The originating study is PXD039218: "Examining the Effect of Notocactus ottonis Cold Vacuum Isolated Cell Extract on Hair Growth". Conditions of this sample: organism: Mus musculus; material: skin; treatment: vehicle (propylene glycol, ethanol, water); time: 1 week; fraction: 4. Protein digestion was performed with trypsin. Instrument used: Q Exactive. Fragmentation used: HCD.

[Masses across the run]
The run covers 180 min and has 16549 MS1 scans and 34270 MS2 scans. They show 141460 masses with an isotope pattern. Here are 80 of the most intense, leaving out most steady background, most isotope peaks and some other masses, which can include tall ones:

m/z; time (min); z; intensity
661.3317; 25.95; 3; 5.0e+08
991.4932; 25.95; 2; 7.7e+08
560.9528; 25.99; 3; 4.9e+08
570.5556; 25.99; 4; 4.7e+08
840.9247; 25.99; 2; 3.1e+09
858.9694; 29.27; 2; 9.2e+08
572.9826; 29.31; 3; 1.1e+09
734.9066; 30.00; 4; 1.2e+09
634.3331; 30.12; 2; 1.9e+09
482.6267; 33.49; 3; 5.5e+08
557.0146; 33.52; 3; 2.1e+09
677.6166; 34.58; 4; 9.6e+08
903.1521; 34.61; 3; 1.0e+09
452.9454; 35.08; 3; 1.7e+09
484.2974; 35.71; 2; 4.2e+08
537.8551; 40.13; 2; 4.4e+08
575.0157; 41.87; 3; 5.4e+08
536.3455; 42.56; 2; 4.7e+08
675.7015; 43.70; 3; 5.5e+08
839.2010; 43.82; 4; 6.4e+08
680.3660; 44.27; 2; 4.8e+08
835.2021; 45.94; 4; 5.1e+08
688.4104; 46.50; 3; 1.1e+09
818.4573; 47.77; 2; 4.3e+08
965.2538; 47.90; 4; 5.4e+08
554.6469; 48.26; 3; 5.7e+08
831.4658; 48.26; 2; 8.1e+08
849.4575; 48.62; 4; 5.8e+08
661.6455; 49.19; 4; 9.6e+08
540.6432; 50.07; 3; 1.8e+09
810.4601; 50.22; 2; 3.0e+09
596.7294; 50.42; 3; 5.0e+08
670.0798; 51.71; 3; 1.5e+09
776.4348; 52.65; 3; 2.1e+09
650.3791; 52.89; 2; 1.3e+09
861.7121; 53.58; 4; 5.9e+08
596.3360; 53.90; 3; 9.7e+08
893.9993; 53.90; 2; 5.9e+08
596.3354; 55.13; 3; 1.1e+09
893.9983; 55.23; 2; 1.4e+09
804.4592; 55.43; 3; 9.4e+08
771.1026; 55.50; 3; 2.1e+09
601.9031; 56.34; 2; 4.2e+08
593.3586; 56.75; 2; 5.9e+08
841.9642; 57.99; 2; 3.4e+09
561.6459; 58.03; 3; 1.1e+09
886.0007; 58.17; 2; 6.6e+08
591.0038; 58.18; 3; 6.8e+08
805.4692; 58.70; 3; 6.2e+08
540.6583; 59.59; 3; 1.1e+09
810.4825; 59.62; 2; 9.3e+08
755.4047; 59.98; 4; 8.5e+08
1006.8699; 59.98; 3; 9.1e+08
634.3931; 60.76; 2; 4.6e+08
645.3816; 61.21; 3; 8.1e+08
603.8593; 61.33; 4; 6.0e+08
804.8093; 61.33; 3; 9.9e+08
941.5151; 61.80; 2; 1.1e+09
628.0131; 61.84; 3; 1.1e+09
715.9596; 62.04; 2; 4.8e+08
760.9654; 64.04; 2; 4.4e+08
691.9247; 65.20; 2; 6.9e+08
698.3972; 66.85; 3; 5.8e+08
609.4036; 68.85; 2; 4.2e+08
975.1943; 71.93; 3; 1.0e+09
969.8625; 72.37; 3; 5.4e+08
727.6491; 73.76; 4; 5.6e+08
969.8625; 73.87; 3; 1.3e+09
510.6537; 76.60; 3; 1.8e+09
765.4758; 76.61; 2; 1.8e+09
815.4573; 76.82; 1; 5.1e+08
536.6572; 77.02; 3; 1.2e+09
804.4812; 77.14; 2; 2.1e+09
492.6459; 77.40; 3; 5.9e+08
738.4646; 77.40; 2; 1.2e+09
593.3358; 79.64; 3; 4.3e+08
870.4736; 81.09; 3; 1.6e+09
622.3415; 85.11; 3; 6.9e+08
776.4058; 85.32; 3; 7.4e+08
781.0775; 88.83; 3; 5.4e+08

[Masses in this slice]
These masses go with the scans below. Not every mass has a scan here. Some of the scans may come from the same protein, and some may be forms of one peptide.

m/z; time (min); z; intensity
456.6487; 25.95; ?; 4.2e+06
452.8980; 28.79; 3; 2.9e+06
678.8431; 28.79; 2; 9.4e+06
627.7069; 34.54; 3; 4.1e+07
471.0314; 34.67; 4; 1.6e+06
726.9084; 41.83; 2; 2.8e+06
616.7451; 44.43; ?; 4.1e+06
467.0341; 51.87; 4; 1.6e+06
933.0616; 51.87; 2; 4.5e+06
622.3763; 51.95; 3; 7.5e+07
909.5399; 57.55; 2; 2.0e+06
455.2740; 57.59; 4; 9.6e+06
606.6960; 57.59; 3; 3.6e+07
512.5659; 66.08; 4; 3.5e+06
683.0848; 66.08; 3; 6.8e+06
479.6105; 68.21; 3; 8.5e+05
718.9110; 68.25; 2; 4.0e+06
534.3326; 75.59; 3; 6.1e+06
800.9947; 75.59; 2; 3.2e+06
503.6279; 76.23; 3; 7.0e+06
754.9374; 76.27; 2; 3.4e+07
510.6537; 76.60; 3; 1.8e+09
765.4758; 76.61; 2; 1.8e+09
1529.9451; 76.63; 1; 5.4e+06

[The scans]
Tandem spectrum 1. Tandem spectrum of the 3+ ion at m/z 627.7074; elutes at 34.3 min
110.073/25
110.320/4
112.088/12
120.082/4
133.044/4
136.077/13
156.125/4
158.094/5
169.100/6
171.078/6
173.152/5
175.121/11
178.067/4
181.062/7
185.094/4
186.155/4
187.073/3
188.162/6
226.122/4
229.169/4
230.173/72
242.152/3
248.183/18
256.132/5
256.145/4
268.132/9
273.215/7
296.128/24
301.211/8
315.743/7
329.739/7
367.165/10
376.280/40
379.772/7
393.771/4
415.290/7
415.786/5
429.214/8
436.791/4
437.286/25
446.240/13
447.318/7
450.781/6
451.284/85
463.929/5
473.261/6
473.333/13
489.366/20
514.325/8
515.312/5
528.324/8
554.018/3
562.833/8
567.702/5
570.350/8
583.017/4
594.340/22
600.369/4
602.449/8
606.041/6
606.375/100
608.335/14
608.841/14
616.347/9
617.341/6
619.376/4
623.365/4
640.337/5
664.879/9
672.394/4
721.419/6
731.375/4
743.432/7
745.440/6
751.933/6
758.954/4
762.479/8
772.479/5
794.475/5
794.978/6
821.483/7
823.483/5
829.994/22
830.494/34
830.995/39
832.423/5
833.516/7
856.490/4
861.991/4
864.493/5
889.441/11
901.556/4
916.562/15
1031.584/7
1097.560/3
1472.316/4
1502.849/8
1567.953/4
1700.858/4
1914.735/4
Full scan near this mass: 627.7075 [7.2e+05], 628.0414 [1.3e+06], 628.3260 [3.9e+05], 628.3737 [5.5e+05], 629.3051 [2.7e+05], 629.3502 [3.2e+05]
Assignments:
y1 +K(+229.16) 376.28
y2 +L 489.37
y3 +L 602.45
y4 +C(+57.02) 762.48
y5 +A 833.52
b1 +(+229.16)-A 301.21
b2++ +K(+229.16) 329.74
b3++ +Q 393.77
b4 +D 901.56
b4++ 451.28
b7++ +M(+15.99)AC(+57.02) 640.34
y6-CH4SO 916.56
b5-NH3 1031.58
a1 273.22
prec-CH4SO+++ 606.38
imm. C(cam) 133.04
tag ion 230.17
Top candidate: (+229.16)-AK(+229.16)QDM(+15.99)AC(+57.02)LLK(+229.16)
Confidence in the match: 0.99
Protein: Keratin, type II cuticular Hb6 (Krt86, P97861, Mus musculus) (or a close relative)

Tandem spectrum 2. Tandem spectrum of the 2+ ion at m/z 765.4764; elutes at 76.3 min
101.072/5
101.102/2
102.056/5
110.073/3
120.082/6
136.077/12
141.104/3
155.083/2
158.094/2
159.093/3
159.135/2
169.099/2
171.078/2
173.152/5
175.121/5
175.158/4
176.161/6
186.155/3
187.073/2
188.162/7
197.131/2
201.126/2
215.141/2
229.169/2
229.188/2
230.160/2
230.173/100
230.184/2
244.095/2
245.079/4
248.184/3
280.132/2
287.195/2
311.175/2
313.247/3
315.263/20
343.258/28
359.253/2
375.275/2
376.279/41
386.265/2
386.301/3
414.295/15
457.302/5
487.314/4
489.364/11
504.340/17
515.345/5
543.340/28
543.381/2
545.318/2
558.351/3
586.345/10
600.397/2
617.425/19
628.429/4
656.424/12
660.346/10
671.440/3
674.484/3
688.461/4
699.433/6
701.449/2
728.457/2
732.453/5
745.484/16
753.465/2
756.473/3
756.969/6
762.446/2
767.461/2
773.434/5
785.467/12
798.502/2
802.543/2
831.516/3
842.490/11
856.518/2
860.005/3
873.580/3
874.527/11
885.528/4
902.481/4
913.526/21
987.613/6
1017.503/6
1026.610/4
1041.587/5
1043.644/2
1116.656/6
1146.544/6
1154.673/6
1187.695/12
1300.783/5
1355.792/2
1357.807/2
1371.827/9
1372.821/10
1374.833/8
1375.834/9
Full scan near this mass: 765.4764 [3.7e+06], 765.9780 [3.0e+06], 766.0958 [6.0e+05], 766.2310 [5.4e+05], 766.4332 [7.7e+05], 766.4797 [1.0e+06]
Assignments:
y1 +K(+229.16) 376.28
y2 +Q 504.34
y3 +L 617.43
y4 +A 688.46
y5 +G 745.48
y6 +E 874.53
y7 +L 987.61
y8 +E 1116.66
y9 +A 1187.70
b1 +(+229.16)-L 343.26
b2 +A 414.30
b3 +E 543.34
b4 +L 656.42
b5 +E 785.47
b6 +G 842.49
b7 +A 913.53
b8 +L 1026.61
b9 +Q 1154.67
y1-NH3 359.25
y2-NH3 487.31
y3-NH3 600.40
y4-NH3 671.44
y5-NH3 728.46
y6-H2O 856.52
b5-H2O 767.46
a1 315.26
a2 386.30
a3 515.35
a4 628.43
a7 885.53
prec-H2O++ 756.47
prec-NH3++ 756.97
internal EG 187.07
imm. Q 101.07
imm. E 102.06
tag ion 230.17
Top candidate: (+229.16)-LAELEGALQK(+229.16)
Confidence in the match: 0.99
Protein: Keratin, type II cuticular Hb6 (Krt86, P97861, Mus musculus) (or a close relative)

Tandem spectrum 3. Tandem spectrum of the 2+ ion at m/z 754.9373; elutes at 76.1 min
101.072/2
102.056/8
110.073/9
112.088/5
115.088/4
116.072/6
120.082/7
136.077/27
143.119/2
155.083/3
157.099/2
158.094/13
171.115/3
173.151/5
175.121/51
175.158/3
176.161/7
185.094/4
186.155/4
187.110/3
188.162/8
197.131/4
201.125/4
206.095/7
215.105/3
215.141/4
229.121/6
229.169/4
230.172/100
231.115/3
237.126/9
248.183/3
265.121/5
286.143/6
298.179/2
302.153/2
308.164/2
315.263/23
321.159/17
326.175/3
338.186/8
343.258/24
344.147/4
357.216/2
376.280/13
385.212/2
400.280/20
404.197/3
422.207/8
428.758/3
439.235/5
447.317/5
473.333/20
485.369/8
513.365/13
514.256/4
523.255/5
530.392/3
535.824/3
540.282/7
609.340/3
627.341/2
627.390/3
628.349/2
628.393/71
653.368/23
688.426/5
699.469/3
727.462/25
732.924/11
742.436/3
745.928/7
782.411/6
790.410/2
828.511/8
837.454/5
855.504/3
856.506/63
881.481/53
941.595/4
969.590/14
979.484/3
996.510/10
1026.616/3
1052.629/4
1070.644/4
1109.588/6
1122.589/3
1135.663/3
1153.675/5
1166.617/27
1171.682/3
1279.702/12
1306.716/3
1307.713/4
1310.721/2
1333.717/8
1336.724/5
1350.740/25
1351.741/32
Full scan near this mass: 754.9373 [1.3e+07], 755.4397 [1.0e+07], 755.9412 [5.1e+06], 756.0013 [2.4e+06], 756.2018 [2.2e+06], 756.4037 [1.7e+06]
Assignments:
y1 +R 175.12
y2 +Y 338.19
y3 +T 439.24
y4 +T 540.28
y5 +I 653.37
y6 +E 782.41
y7 +V 881.48
y8 +D 996.51
y9 +L 1109.59
y10 +G 1166.62
b1 +(+229.16)-L 343.26
b2 +G 400.28
b3 +L 513.37
b4 +D 628.39
b5 +V 727.46
b6 +E 856.51
b7 +I 969.59
b8 +T 1070.64
b9 +T 1171.68
y1-NH3 158.09
y2-NH3 321.16
y3-NH3 422.21
y4-NH3 523.26
y8-NH3 979.48
b8-H2O 1052.63
b9-H2O 1153.68
a1 315.26
a3 485.37
a5 699.47
a6 828.51
a7 941.60
prec-H2O++ 745.93
internal GL-CO 143.12
internal GL 171.12
internal DV-CO 187.11
internal IT-H2O 197.13
internal LD-CO 201.13
internal DV 215.11
internal IT 215.14
internal LD 229.12
internal TY-CO 237.13
internal TY 265.12
internal GLD 286.14
internal DVE 344.15
internal GLDV 385.21
imm. E 102.06
imm. R-NH3 112.09
imm. Y 136.08
tag ion 230.17
Top candidate: (+229.16)-LGLDVEITTYR
Confidence in the match: 0.99
Protein: Keratin, type II cuticular Hb6 (Krt86, P97861, Mus musculus) (or a close relative)

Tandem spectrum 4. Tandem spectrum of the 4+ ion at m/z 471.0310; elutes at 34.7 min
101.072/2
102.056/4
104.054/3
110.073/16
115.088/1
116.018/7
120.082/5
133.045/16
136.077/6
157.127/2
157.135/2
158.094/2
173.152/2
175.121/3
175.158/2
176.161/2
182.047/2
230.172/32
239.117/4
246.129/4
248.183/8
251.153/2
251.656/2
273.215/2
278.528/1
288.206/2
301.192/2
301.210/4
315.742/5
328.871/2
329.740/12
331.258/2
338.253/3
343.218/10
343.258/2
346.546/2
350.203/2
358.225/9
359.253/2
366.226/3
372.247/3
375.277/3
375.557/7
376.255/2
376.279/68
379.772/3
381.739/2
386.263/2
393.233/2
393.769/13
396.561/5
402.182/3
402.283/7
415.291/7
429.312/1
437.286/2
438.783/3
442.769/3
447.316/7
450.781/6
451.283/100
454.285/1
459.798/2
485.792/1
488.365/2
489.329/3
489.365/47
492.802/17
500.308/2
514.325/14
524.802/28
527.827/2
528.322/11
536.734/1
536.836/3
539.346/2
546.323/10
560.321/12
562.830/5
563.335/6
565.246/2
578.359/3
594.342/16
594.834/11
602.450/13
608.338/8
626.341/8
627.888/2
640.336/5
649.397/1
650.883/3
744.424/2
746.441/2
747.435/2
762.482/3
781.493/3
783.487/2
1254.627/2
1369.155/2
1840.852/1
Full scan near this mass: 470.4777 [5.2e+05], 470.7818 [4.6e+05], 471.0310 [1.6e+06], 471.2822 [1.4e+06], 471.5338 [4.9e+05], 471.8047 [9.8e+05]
Same neutral mass as scan 1, in a different charge state and at about the same time. Recurring here: scan 1's b2++, b3++, b4++, b7++, y1, y2, y3 and y4.
Assignments:
y1 +K(+229.16) 376.28
y2 +L 489.37
y3 +L 602.45
y4 +C(+57.02) 762.48
b1 +(+229.16)-A 301.21
b2++ +K(+229.16) 329.74
b3++ +Q 393.77
b4++ +D 451.28
b5++ +M(+15.99) 524.80
b6++ +A 560.32
b7++ +C(+57.02) 640.34
y1-NH3 359.25
b4-NH3++ 442.77
a1 273.22
imm. Q 101.07
imm. M 104.05
imm. C(cam) 133.05
tag ion 230.17
Top candidate: (+229.16)-AK(+229.16)QDM(+15.99)AC(+57.02)LLK(+229.16)
Confidence in the match: 0.99
Protein: Keratin, type II cuticular Hb6 (Krt86, P97861, Mus musculus) (or a close relative)

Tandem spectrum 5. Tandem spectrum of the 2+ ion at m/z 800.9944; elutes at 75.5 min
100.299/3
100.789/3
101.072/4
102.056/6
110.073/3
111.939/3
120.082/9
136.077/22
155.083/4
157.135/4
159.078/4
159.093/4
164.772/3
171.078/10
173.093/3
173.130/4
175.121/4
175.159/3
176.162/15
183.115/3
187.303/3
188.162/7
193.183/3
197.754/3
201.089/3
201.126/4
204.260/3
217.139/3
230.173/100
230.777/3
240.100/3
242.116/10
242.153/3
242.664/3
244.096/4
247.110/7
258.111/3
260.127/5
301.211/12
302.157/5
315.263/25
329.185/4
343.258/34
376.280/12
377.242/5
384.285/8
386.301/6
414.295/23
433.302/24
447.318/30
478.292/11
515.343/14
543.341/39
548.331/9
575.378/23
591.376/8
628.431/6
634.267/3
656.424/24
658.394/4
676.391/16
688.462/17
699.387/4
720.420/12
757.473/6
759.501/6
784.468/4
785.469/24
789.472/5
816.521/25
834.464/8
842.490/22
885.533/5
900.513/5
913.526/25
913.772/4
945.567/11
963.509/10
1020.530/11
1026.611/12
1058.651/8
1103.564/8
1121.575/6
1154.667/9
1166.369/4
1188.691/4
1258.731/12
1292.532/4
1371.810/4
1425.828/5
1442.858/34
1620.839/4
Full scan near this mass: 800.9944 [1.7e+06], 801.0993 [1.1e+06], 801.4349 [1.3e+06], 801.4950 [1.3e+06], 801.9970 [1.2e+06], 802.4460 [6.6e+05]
Compared with scan 2, this peptide measures about 71.04 Da heavier. Shared peaks include that scan's b2, b3, b4, b5, b6, b7, b8 and b9. Moved by the same mass: that scan's y1 to 447.32 (y2 here), y2 to 575.38 (y3 here), y3 to 688.46 (y4 here), y4 to 759.50 (y5 here), y5 to 816.52 (y6 here).
Assignments:
y2 +K(+229.16)A 447.32
y3 +Q 575.38
y4 +L 688.46
y5 +A 759.50
y6 +G 816.52
y7 +E 945.57
y8 +L 1058.65
y10 +AE 1258.73
b1 +(+229.16)-L 343.26
b2 +A 414.30
b3 +E 543.34
b4 +L 656.42
b5 +E 785.47
b6 +G 842.49
b7 +A 913.53
b8 +L 1026.61
b9 +Q 1154.67
a1 315.26
a2 386.30
a3 515.34
a4 628.43
a5 757.47
a7 885.53
internal AE-CO 173.09
internal AE 201.09
internal EGA-H2O 240.10
internal LQ 242.15
internal EGA 258.11
imm. Q 101.07
imm. E 102.06
tag ion 230.17
Top candidate: (+229.16)-LAELEGALQK(+229.16)A
Confidence in the match: 0.99
Protein: Keratin, type II cuticular Hb6 (Krt86, P97861, Mus musculus) (or a close relative)

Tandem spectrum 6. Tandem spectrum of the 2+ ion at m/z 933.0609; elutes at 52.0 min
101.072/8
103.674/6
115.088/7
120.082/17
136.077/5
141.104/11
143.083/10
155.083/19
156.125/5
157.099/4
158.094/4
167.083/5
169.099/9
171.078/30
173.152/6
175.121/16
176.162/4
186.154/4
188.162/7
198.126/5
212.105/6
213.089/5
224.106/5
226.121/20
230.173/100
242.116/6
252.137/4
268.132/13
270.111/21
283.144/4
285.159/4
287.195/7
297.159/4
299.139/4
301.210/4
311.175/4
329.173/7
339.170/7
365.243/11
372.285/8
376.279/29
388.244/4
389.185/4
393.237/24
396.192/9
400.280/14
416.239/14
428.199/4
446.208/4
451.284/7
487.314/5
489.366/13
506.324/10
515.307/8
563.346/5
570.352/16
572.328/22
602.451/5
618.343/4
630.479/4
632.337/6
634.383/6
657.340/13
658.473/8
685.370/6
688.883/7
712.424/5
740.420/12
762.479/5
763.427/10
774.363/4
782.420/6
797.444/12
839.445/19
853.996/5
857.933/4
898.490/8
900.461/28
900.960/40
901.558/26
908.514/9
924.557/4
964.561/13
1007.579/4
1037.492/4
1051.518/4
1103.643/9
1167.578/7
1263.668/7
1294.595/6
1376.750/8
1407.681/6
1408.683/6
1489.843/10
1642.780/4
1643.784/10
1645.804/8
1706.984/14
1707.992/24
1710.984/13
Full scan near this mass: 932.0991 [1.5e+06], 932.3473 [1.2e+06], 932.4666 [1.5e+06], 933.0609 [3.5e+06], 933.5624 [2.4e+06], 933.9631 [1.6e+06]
Compared with scan 4, this peptide measures about 15.99 Da lighter. Recurring here: scan 4's b1, y1, y2, y3 and y4. Moved by the same mass, divided by the ion's charge: that scan's b7++ to 632.34.
Assignments:
y1 +K(+229.16) 376.28
y2 +L 489.37
y3 +L 602.45
y4 +C(+57.02) 762.48
y6 +MA 964.56
b1 +(+229.16)-A 301.21
b2 +K(+229.16) 658.47
b4 +QD 901.56
b6 +MA 1103.64
b7 +C(+57.02) 1263.67
b7++ 632.34
b8 +L 1376.75
b8++ 688.88
b9 +L 1489.84
a2 630.48
prec-NH3++ 924.56
imm. Q 101.07
tag ion 230.17
Top candidate: (+229.16)-AK(+229.16)QDMAC(+57.02)LLK(+229.16)
Confidence in the match: 0.99
Protein: Keratin, type II cuticular Hb6 (Krt86, P97861, Mus musculus) (or a close relative)

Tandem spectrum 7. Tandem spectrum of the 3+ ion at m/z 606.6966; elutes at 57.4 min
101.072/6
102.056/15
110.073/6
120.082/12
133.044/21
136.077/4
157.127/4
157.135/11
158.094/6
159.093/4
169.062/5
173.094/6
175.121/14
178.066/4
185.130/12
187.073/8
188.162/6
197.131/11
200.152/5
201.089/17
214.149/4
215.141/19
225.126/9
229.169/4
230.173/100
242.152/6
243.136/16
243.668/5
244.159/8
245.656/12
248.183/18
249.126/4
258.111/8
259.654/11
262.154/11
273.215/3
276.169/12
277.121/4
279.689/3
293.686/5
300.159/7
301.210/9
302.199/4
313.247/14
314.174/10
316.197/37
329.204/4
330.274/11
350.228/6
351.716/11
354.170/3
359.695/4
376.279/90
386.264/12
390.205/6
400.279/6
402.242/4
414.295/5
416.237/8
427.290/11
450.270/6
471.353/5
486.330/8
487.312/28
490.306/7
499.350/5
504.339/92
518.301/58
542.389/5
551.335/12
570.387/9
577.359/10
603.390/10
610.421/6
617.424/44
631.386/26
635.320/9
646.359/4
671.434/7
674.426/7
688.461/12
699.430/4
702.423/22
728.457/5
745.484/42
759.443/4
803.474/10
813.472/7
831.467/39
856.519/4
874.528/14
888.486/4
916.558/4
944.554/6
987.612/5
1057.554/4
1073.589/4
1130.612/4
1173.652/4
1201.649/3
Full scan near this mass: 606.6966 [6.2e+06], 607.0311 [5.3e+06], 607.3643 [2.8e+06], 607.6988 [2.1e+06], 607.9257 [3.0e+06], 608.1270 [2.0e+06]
Relative to scan 2, the neutral mass is about 288.13 Da heavier. Shared peaks include that scan's y1, y2, y3, y4, y5, y6 and y7. Moved by the same mass: scan 2's b1 to 631.39 (b3 here), b2 to 702.42 (b4 here), b3 to 831.47 (b5 here), b4 to 944.55 (b6 here), b5 to 1073.59 (b7 here).
Assignments:
y1 +K(+229.16) 376.28
y2 +Q 504.34
y3 +L 617.42
y4 +A 688.46
y5 +G 745.48
y6 +E 874.53
y7 +L 987.61
b2 +C(+57.02)K(+229.16) 518.30
b2++ 259.65
b3 +L 631.39
b3++ 316.20
b4 +A 702.42
b4++ 351.72
b5 +E 831.47
b5++ 416.24
b6 +L 944.55
b7 +E 1073.59
b8 +G 1130.61
b9 +A 1201.65
y2-H2O 486.33
y2-NH3 487.31
y2-NH3++ 244.16
y4-NH3 671.43
y5-NH3 728.46
y6-H2O 856.52
a1 133.04
a2 490.31
a3 603.39
a4 674.43
a5 803.47
a6 916.56
internal LA-CO 157.14
internal EG-H2O 169.06
internal AE-CO 173.09
internal LA 185.13
internal EG 187.07
internal AE 201.09
internal EL-CO 215.14
internal EL-H2O 225.13
internal LQ 242.15
internal EL 243.14
internal EGA 258.11
internal LEG 300.16
internal LAE 314.17
internal K(+229.16)L 471.35
internal K(+229.16)LA 542.39
imm. Q 101.07
imm. E 102.06
tag ion 230.17
Top candidate: C(+57.02)K(+229.16)LAELEGALQK(+229.16)
Confidence in the match: 0.99
Protein: Keratin, type II cuticular Hb6 (Krt86, P97861, Mus musculus) (or a close relative)

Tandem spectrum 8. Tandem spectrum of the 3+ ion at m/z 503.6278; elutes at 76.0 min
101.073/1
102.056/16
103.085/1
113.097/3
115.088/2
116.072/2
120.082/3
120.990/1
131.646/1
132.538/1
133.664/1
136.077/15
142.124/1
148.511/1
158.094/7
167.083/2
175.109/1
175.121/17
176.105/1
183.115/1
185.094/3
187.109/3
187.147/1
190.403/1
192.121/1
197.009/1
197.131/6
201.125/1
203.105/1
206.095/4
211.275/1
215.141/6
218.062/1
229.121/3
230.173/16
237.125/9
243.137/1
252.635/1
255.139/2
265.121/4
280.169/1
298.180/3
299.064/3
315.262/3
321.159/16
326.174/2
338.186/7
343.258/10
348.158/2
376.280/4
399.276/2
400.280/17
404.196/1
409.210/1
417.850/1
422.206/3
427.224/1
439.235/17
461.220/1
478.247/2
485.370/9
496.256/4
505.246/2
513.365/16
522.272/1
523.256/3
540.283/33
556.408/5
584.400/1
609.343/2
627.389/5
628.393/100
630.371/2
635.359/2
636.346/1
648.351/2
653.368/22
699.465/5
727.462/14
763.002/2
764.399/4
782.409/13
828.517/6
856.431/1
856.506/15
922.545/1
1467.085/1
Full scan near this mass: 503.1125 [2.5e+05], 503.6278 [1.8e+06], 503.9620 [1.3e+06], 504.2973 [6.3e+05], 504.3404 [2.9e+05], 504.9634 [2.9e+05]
The same neutral mass as scan 3, in a different charge state and at about the same time. Shared peaks include that scan's b5, b6, y1, y2, y3, y4, y5 and y6.
Assignments:
y1 +R 175.12
y2 +Y 338.19
y3 +T 439.24
y4 +T 540.28
y5 +I 653.37
y6 +E 782.41
b1 +(+229.16)-L 343.26
b2 +G 400.28
b3 +L 513.37
b4 +D 628.39
b5 +V 727.46
b6 +E 856.51
y1-NH3 158.09
y2-NH3 321.16
y3-NH3 422.21
y4-H2O 522.27
y4-NH3 523.26
y5-H2O 635.36
y5-NH3 636.35
y6-H2O 764.40
a1 315.26
a3 485.37
a5 699.47
a6 828.52
internal TT-CO 175.11
internal TT-H2O 185.09
internal IT-CO 187.15
internal IT-H2O 197.13
internal LD-CO 201.13
internal TT 203.11
internal IT 215.14
internal LD 229.12
internal TY-CO 237.13
internal EI 243.14
internal TY 265.12
imm. E 102.06
imm. Y 136.08
tag ion 230.17
Top candidate: (+229.16)-LGLDVEITTYR
Confidence in the match: 0.99
Protein: Keratin, type II cuticular Hb6 (Krt86, P97861, Mus musculus) (or a close relative)

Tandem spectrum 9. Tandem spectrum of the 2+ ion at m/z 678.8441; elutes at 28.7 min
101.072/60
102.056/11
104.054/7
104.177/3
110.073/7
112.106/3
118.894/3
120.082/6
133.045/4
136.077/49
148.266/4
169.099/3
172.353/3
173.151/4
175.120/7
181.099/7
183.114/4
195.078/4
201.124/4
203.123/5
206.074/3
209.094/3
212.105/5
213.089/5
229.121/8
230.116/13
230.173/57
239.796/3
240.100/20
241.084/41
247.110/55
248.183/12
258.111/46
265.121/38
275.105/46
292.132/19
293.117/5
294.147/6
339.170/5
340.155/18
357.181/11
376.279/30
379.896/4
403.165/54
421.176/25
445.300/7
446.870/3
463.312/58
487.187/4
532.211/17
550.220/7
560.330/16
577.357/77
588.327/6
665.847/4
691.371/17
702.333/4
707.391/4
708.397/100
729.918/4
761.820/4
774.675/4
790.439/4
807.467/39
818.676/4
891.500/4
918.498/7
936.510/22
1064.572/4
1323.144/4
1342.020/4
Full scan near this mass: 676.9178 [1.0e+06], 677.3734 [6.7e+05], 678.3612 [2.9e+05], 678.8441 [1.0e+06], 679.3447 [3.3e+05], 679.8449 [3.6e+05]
Assignments:
y1 +K(+229.16) 376.28
y2 +S 463.31
y3 +N 577.36
y4 +M 708.40
y5 +V 807.47
y6 +E 936.51
y7 +Q 1064.57
b2 +EY 293.12
b3 +Q 421.18
b4 +E 550.22
y2-H2O 445.30
y3-NH3 560.33
y4-NH3 691.37
y5-NH3 790.44
y6-H2O 918.50
b2-H2O 275.11
b3-H2O 403.17
b4-H2O 532.21
a1 102.06
a2 265.12
internal EV-CO 201.12
internal EV 229.12
internal QE-CO 230.12
internal QE-H2O 240.10
internal QE 258.11
internal YQ 292.13
internal QEV-H2O 339.17
internal QEV 357.18
imm. Q 101.07
imm. M 104.05
imm. Y 136.08
tag ion 230.17
Top candidate: EYQEVMNSK(+229.16)
Confidence in the match: 0.99
Protein: Keratin, type II cuticular Hb6 (Krt86, P97861, Mus musculus) (or a close relative)

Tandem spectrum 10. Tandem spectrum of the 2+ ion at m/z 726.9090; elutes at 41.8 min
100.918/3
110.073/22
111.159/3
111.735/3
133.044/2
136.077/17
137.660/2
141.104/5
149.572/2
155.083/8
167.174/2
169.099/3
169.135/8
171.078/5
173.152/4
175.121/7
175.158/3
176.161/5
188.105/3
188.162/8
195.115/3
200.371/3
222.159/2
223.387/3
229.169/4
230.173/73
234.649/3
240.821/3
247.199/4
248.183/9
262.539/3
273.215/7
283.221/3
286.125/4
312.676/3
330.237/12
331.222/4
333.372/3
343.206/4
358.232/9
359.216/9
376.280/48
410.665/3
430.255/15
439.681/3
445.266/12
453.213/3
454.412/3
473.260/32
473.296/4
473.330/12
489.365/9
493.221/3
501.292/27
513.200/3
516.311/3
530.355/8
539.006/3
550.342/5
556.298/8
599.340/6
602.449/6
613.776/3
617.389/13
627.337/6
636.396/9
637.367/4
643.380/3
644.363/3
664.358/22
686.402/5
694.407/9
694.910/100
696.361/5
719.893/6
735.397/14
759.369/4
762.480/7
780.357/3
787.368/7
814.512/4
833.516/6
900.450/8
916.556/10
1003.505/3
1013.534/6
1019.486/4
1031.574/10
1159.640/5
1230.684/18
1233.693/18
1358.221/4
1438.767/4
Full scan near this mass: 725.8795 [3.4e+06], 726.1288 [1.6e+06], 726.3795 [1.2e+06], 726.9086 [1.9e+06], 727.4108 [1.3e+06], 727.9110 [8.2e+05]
Against scan 4, the neutral mass is about 428.29 Da lighter. The peaks in common include that scan's y1, y2, y3 and y4.
Assignments:
y1 +K(+229.16) 376.28
y2 +L 489.37
y3 +L 602.45
y4 +C(+57.02) 762.48
y5 +A 833.52
b1 +(+229.16)-Q 358.23
b2 +D 473.26
y6-CH4SO 916.56
b3-CH4SO 556.30
b4-CH4SO 627.34
b5-CH4SO 787.37
b6-CH4SO 900.45
b7-CH4SO 1013.53
a1 330.24
a2 445.27
prec-CH4SO++ 694.91
imm. C(cam) 133.04
tag ion 230.17
Top candidate: (+229.16)-QDM(+15.99)AC(+57.02)LLK(+229.16)
Confidence in the match: 0.99
Protein: Keratin, type II cuticular Hb6 (Krt86, P97861, Mus musculus) (or a close relative)

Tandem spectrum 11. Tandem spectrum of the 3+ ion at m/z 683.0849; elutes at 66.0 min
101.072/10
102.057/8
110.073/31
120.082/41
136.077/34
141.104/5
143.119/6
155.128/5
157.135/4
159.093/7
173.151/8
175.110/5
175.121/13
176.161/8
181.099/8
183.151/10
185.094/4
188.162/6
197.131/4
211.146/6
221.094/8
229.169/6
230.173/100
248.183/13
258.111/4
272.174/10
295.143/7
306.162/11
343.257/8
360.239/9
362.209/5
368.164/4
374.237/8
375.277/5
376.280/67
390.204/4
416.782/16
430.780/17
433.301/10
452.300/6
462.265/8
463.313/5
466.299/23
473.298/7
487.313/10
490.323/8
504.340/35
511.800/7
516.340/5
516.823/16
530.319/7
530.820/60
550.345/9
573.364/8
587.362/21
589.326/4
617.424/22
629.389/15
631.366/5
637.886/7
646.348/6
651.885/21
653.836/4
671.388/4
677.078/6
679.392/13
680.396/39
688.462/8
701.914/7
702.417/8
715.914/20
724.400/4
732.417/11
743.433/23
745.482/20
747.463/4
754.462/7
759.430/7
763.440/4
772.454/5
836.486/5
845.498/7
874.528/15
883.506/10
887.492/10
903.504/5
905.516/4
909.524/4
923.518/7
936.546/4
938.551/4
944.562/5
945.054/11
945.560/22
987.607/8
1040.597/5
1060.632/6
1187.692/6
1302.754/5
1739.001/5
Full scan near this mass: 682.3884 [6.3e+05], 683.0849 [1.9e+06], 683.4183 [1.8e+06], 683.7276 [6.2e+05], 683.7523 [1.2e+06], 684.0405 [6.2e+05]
Against scan 7, the neutral mass is about 229.16 Da heavier. The peaks in common include scan 7's y1, y2, y3, y4, y5, y6 and y7. Moved by the same mass, divided by the ion's charge: scan 7's b2 to 747.46, b2++ to 374.24, b3++ to 430.78, b4++ to 466.30, b5 to 1060.63.
Assignments:
y1 +K(+229.16) 376.28
y2 +Q 504.34
y3 +L 617.42
y4 +A 688.46
y5 +G 745.48
y6 +E 874.53
y7 +L 987.61
y9 +AE 1187.69
b1 +(+229.16)-C(+57.02) 390.20
b2 +K(+229.16) 747.46
b2++ 374.24
b3++ +L 430.78
b4++ +A 466.30
b5 +E 1060.63
b5++ 530.82
b6++ +L 587.36
b7 +E 1302.75
b7++ 651.89
b8++ +G 680.40
b9++ +A 715.91
b10++ +L 772.45
b11++ +Q 836.49
y2-NH3 487.31
b8-H2O++ 671.39
a1 362.21
prec-H2O+++ 677.08
internal EGA 258.11
imm. Q 101.07
imm. E 102.06
tag ion 230.17
Top candidate: (+229.16)-C(+57.02)K(+229.16)LAELEGALQK(+229.16)
Confidence in the match: 0.99
Protein: Keratin, type II cuticular Hb6 (Krt86, P97861, Mus musculus) (or a close relative)

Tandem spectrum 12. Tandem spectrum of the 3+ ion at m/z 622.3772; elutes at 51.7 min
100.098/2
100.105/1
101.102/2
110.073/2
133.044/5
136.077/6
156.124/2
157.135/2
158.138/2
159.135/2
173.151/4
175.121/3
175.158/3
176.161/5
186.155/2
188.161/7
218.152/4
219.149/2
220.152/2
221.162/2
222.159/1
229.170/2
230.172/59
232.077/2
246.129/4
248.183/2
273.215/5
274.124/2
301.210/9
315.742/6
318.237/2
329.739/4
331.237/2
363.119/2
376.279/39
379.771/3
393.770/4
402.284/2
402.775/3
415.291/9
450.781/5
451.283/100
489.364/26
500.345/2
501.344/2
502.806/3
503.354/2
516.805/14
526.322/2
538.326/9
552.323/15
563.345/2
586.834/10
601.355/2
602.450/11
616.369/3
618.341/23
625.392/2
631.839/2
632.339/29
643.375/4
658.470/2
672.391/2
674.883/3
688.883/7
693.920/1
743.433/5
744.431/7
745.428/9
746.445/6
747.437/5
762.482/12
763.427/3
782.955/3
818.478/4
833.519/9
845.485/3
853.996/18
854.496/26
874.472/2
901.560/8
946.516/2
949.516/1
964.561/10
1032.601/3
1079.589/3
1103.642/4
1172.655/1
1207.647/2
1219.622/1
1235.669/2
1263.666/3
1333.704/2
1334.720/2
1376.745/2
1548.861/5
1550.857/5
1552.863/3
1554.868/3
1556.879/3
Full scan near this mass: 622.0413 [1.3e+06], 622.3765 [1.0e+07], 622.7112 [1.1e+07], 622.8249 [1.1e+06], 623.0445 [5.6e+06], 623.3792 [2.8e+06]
Same neutral mass as scan 6, at another charge and at about the same time. Recurring here: scan 6's b7++, b8, b8++, y1, y2, y3, y4 and y6.
Assignments:
y1 +K(+229.16) 376.28
y2 +L 489.36
y3 +L 602.45
y4 +C(+57.02) 762.48
y5 +A 833.52
y6 +M 964.56
y7 +D 1079.59
y8 +Q 1207.65
y9++ +K(+229.16) 782.96
b1 +(+229.16)-A 301.21
b2 +K(+229.16) 658.47
b2++ 329.74
b3++ +Q 393.77
b4 +D 901.56
b4++ 451.28
b5 +M 1032.60
b5++ 516.81
b6 +A 1103.64
b6++ 552.32
b7 +C(+57.02) 1263.67
b7++ 632.34
b8 +L 1376.75
b8++ 688.88
b9++ +L 745.43
a1 273.22
a7 1235.67
prec-H2O+++ 616.37
internal AC(+57.02) 232.08
internal C(+57.02)L-CO 246.13
internal C(+57.02)L 274.12
internal MAC(+57.02) 363.12
internal K(+229.16)QD 601.36
imm. C(cam) 133.04
tag ion 230.17
Top candidate: (+229.16)-AK(+229.16)QDMAC(+57.02)LLK(+229.16)
Confidence in the match: 0.99
Protein: Keratin, type II cuticular Hb6 (Krt86, P97861, Mus musculus) (or a close relative)

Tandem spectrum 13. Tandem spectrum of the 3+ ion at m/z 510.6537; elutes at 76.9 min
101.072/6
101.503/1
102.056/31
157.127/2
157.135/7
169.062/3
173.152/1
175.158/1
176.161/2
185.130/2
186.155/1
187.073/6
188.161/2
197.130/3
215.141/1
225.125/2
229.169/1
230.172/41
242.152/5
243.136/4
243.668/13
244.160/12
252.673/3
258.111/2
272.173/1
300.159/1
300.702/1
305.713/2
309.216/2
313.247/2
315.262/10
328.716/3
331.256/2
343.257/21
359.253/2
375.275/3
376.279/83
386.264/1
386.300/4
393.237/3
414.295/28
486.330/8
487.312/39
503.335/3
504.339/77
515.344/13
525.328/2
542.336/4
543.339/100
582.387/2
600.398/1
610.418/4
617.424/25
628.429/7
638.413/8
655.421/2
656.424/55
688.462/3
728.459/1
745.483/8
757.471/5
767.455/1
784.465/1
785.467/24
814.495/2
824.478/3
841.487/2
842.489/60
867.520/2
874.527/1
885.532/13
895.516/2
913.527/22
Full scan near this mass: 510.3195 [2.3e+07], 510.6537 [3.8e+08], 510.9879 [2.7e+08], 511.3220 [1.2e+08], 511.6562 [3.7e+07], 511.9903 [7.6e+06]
Same neutral mass as scan 2, at another charge. Recurring here: that scan's b6, b7, y1, y2, y3, y4, y5 and y6.
Assignments:
y1 +K(+229.16) 376.28
y2 +Q 504.34
y2++ 252.67
y3 +L 617.42
y3++ 309.22
y4 +A 688.46
y5 +G 745.48
y6 +E 874.53
b1 +(+229.16)-L 343.26
b2 +A 414.30
b3 +E 543.34
b4 +L 656.42
b5 +E 785.47
b6 +G 842.49
b7 +A 913.53
y1-NH3 359.25
y2-H2O 486.33
y2-NH3 487.31
y2-NH3++ 244.16
y3-NH3 600.40
y3-NH3++ 300.70
y5-NH3 728.46
b3-H2O 525.33
b4-H2O 638.41
b5-H2O 767.46
b6-H2O 824.48
b7-H2O 895.52
a1 315.26
a2 386.30
a3 515.34
a4 628.43
a5 757.47
a6 814.50
a7 885.53
internal AL-CO 157.14
internal EG-H2O 169.06
internal AL 185.13
internal EG 187.07
internal EL-CO 215.14
internal EL-H2O 225.13
internal LQ 242.15
internal EL 243.14
internal EGA 258.11
internal LEG 300.16
imm. Q 101.07
imm. E 102.06
tag ion 230.17
Top candidate: (+229.16)-LAELEGALQK(+229.16)
Confidence in the match: 0.99
Protein: Keratin, type II cuticular Hb6 (Krt86, P97861, Mus musculus) (or a close relative)

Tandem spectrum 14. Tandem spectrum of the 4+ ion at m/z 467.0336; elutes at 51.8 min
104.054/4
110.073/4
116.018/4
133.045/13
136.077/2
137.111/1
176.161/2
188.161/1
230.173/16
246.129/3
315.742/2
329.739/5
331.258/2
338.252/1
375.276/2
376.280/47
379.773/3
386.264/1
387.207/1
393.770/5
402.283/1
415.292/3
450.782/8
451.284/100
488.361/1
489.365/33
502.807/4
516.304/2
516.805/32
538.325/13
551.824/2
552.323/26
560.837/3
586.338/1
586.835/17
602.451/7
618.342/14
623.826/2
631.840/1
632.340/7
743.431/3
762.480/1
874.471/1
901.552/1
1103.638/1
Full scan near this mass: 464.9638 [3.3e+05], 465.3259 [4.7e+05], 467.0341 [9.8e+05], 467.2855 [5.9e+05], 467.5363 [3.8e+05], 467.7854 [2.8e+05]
The same neutral mass as scan 6, at another charge and at about the same time. Shared peaks include that scan's b4, b6, b7++, y1, y2, y3 and y4.
Assignments:
y1 +K(+229.16) 376.28
y2 +L 489.37
y3 +L 602.45
y4 +C(+57.02) 762.48
b2++ +(+229.16)-AK(+229.16) 329.74
b3++ +Q 393.77
b4 +D 901.55
b4++ 451.28
b5++ +M 516.81
b6 +A 1103.64
b6++ 552.32
b7++ +C(+57.02) 632.34
b7-NH3++ 623.83
internal C(+57.02)LL 387.21
imm. M 104.05
imm. C(cam) 133.05
tag ion 230.17
Top candidate: (+229.16)-AK(+229.16)QDMAC(+57.02)LLK(+229.16)
Confidence in the match: 0.99
Protein: Keratin, type II cuticular Hb6 (Krt86, P97861, Mus musculus) (or a close relative)

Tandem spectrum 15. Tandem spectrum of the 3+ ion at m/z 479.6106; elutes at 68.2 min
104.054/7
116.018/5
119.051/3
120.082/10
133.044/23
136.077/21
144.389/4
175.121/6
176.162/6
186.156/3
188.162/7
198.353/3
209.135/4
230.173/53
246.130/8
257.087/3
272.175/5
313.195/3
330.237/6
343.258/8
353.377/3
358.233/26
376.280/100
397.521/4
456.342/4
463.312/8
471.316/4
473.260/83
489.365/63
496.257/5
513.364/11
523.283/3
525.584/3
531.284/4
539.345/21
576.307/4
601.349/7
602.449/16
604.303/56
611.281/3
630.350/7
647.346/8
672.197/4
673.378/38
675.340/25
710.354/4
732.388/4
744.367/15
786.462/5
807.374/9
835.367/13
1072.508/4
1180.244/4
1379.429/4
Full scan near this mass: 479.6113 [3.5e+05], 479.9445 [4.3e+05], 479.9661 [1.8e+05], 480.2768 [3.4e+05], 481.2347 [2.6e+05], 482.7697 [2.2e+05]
Compared with scan 10, the neutral mass is about 15.99 Da lighter. The peaks in common include scan 10's b1, b2, y1, y2 and y3.
Assignments:
y1 +K(+229.16) 376.28
y2 +L 489.37
y3 +L 602.45
b1 +(+229.16)-Q 358.23
b2 +D 473.26
b3 +M 604.30
b4 +A 675.34
b5 +C(+57.02) 835.37
a1 330.24
a3 576.31
a4 647.35
a5 807.37
imm. M 104.05
imm. C(cam) 133.04
tag ion 230.17
Top candidate: (+229.16)-QDMAC(+57.02)LLK(+229.16)
Confidence in the match: 0.99
Protein: Keratin, type II cuticular Hb6 (Krt86, P97861, Mus musculus) (or a close relative)

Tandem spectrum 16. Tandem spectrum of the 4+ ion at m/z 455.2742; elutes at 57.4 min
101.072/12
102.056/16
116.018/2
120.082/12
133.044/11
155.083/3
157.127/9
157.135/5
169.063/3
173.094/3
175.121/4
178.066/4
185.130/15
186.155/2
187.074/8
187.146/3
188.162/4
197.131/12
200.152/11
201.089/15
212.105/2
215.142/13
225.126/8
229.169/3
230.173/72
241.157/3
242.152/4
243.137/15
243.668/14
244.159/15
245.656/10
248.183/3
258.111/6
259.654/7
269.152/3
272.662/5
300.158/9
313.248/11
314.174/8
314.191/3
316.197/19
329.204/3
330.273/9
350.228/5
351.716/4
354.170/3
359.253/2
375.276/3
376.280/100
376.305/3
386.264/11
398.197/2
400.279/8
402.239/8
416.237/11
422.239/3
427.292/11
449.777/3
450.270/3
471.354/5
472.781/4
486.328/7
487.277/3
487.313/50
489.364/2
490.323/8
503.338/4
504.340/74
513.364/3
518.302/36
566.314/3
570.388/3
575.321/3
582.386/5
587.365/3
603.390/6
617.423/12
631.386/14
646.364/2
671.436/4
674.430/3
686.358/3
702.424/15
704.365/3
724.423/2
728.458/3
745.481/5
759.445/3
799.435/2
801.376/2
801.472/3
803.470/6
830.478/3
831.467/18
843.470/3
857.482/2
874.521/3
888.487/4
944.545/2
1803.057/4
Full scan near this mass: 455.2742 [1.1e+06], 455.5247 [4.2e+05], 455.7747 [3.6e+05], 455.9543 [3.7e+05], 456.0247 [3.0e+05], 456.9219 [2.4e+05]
The same neutral mass as scan 7, in a different charge state and at about the same time. The peaks in common include that scan's b5, b5++, b6, y1, y2, y3, y5 and y6.
Assignments:
y1 +K(+229.16) 376.28
y2 +Q 504.34
y3 +L 617.42
y5 +GA 745.48
y6 +E 874.52
b2 +C(+57.02)K(+229.16) 518.30
b2++ 259.65
b3 +L 631.39
b3++ 316.20
b4 +A 702.42
b4++ 351.72
b5 +E 831.47
b5++ 416.24
b6 +L 944.55
b6++ 472.78
y1-NH3 359.25
y2-H2O 486.33
y2-NH3 487.31
y2-NH3++ 244.16
y4-NH3 671.44
y5-NH3 728.46
a1 133.04
a3 603.39
a4 674.43
a5 803.47
internal LA-CO 157.14
internal EG-H2O 169.06
internal AE-CO 173.09
internal LA 185.13
internal EG 187.07
internal AE 201.09
internal EL-CO 215.14
internal EL-H2O 225.13
internal LQ 242.15
internal EL 243.14
internal EGA 258.11
internal LEG 300.16
internal LAE 314.17
internal K(+229.16)L 471.35
imm. Q 101.07
imm. E 102.06
tag ion 230.17
Top candidate: C(+57.02)K(+229.16)LAELEGALQK(+229.16)
Confidence in the match: 0.99
Protein: Keratin, type II cuticular Hb6 (Krt86, P97861, Mus musculus) (or a close relative)

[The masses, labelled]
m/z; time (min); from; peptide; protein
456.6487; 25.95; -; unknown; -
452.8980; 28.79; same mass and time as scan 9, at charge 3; EYQEVMNSK(+229.16); Krt86 (or a close relative)
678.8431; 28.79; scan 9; EYQEVMNSK(+229.16); Krt86 (or a close relative)
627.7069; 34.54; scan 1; (+229.16)-AK(+229.16)QDM(+15.99)AC(+57.02)LLK(+229.16); Krt86 (or a close relative)
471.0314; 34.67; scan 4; (+229.16)-AK(+229.16)QDM(+15.99)AC(+57.02)LLK(+229.16); Krt86 (or a close relative)
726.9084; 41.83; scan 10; (+229.16)-QDM(+15.99)AC(+57.02)LLK(+229.16); Krt86 (or a close relative)
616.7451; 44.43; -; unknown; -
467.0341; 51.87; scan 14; (+229.16)-AK(+229.16)QDMAC(+57.02)LLK(+229.16); Krt86 (or a close relative)
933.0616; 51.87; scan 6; (+229.16)-AK(+229.16)QDMAC(+57.02)LLK(+229.16); Krt86 (or a close relative)
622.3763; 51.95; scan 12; (+229.16)-AK(+229.16)QDMAC(+57.02)LLK(+229.16); Krt86 (or a close relative)
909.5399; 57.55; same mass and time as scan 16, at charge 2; C(+57.02)K(+229.16)LAELEGALQK(+229.16); Krt86 (or a close relative)
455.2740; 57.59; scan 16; C(+57.02)K(+229.16)LAELEGALQK(+229.16); Krt86 (or a close relative)
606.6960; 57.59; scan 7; C(+57.02)K(+229.16)LAELEGALQK(+229.16); Krt86 (or a close relative)
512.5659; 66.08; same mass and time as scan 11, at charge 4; (+229.16)-C(+57.02)K(+229.16)LAELEGALQK(+229.16); Krt86 (or a close relative)
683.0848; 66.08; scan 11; (+229.16)-C(+57.02)K(+229.16)LAELEGALQK(+229.16); Krt86 (or a close relative)
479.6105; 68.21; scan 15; (+229.16)-QDMAC(+57.02)LLK(+229.16); Krt86 (or a close relative)
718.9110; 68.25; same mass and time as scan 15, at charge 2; (+229.16)-QDMAC(+57.02)LLK(+229.16); Krt86 (or a close relative)
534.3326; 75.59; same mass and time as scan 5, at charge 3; (+229.16)-LAELEGALQK(+229.16)A; Krt86 (or a close relative)
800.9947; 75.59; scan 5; (+229.16)-LAELEGALQK(+229.16)A; Krt86 (or a close relative)
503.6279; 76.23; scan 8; (+229.16)-LGLDVEITTYR; Krt86 (or a close relative)
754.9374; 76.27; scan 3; (+229.16)-LGLDVEITTYR; Krt86 (or a close relative)
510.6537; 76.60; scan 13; (+229.16)-LAELEGALQK(+229.16); Krt86 (or a close relative)
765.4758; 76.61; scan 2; (+229.16)-LAELEGALQK(+229.16); Krt86 (or a close relative)
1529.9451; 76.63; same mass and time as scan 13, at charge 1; (+229.16)-LAELEGALQK(+229.16); Krt86 (or a close relative)

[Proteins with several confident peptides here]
- Scans 1, 2, 3, 4, 5, 6, 7, 8, 9, 10, 11, 12, 13, 14, 15 and 16: 7 peptides of Keratin, type II cuticular Hb6 (Krt86, P97861, Mus musculus). These scans cover residues 366-407 of its 486 residues. Each could also come from a close relative.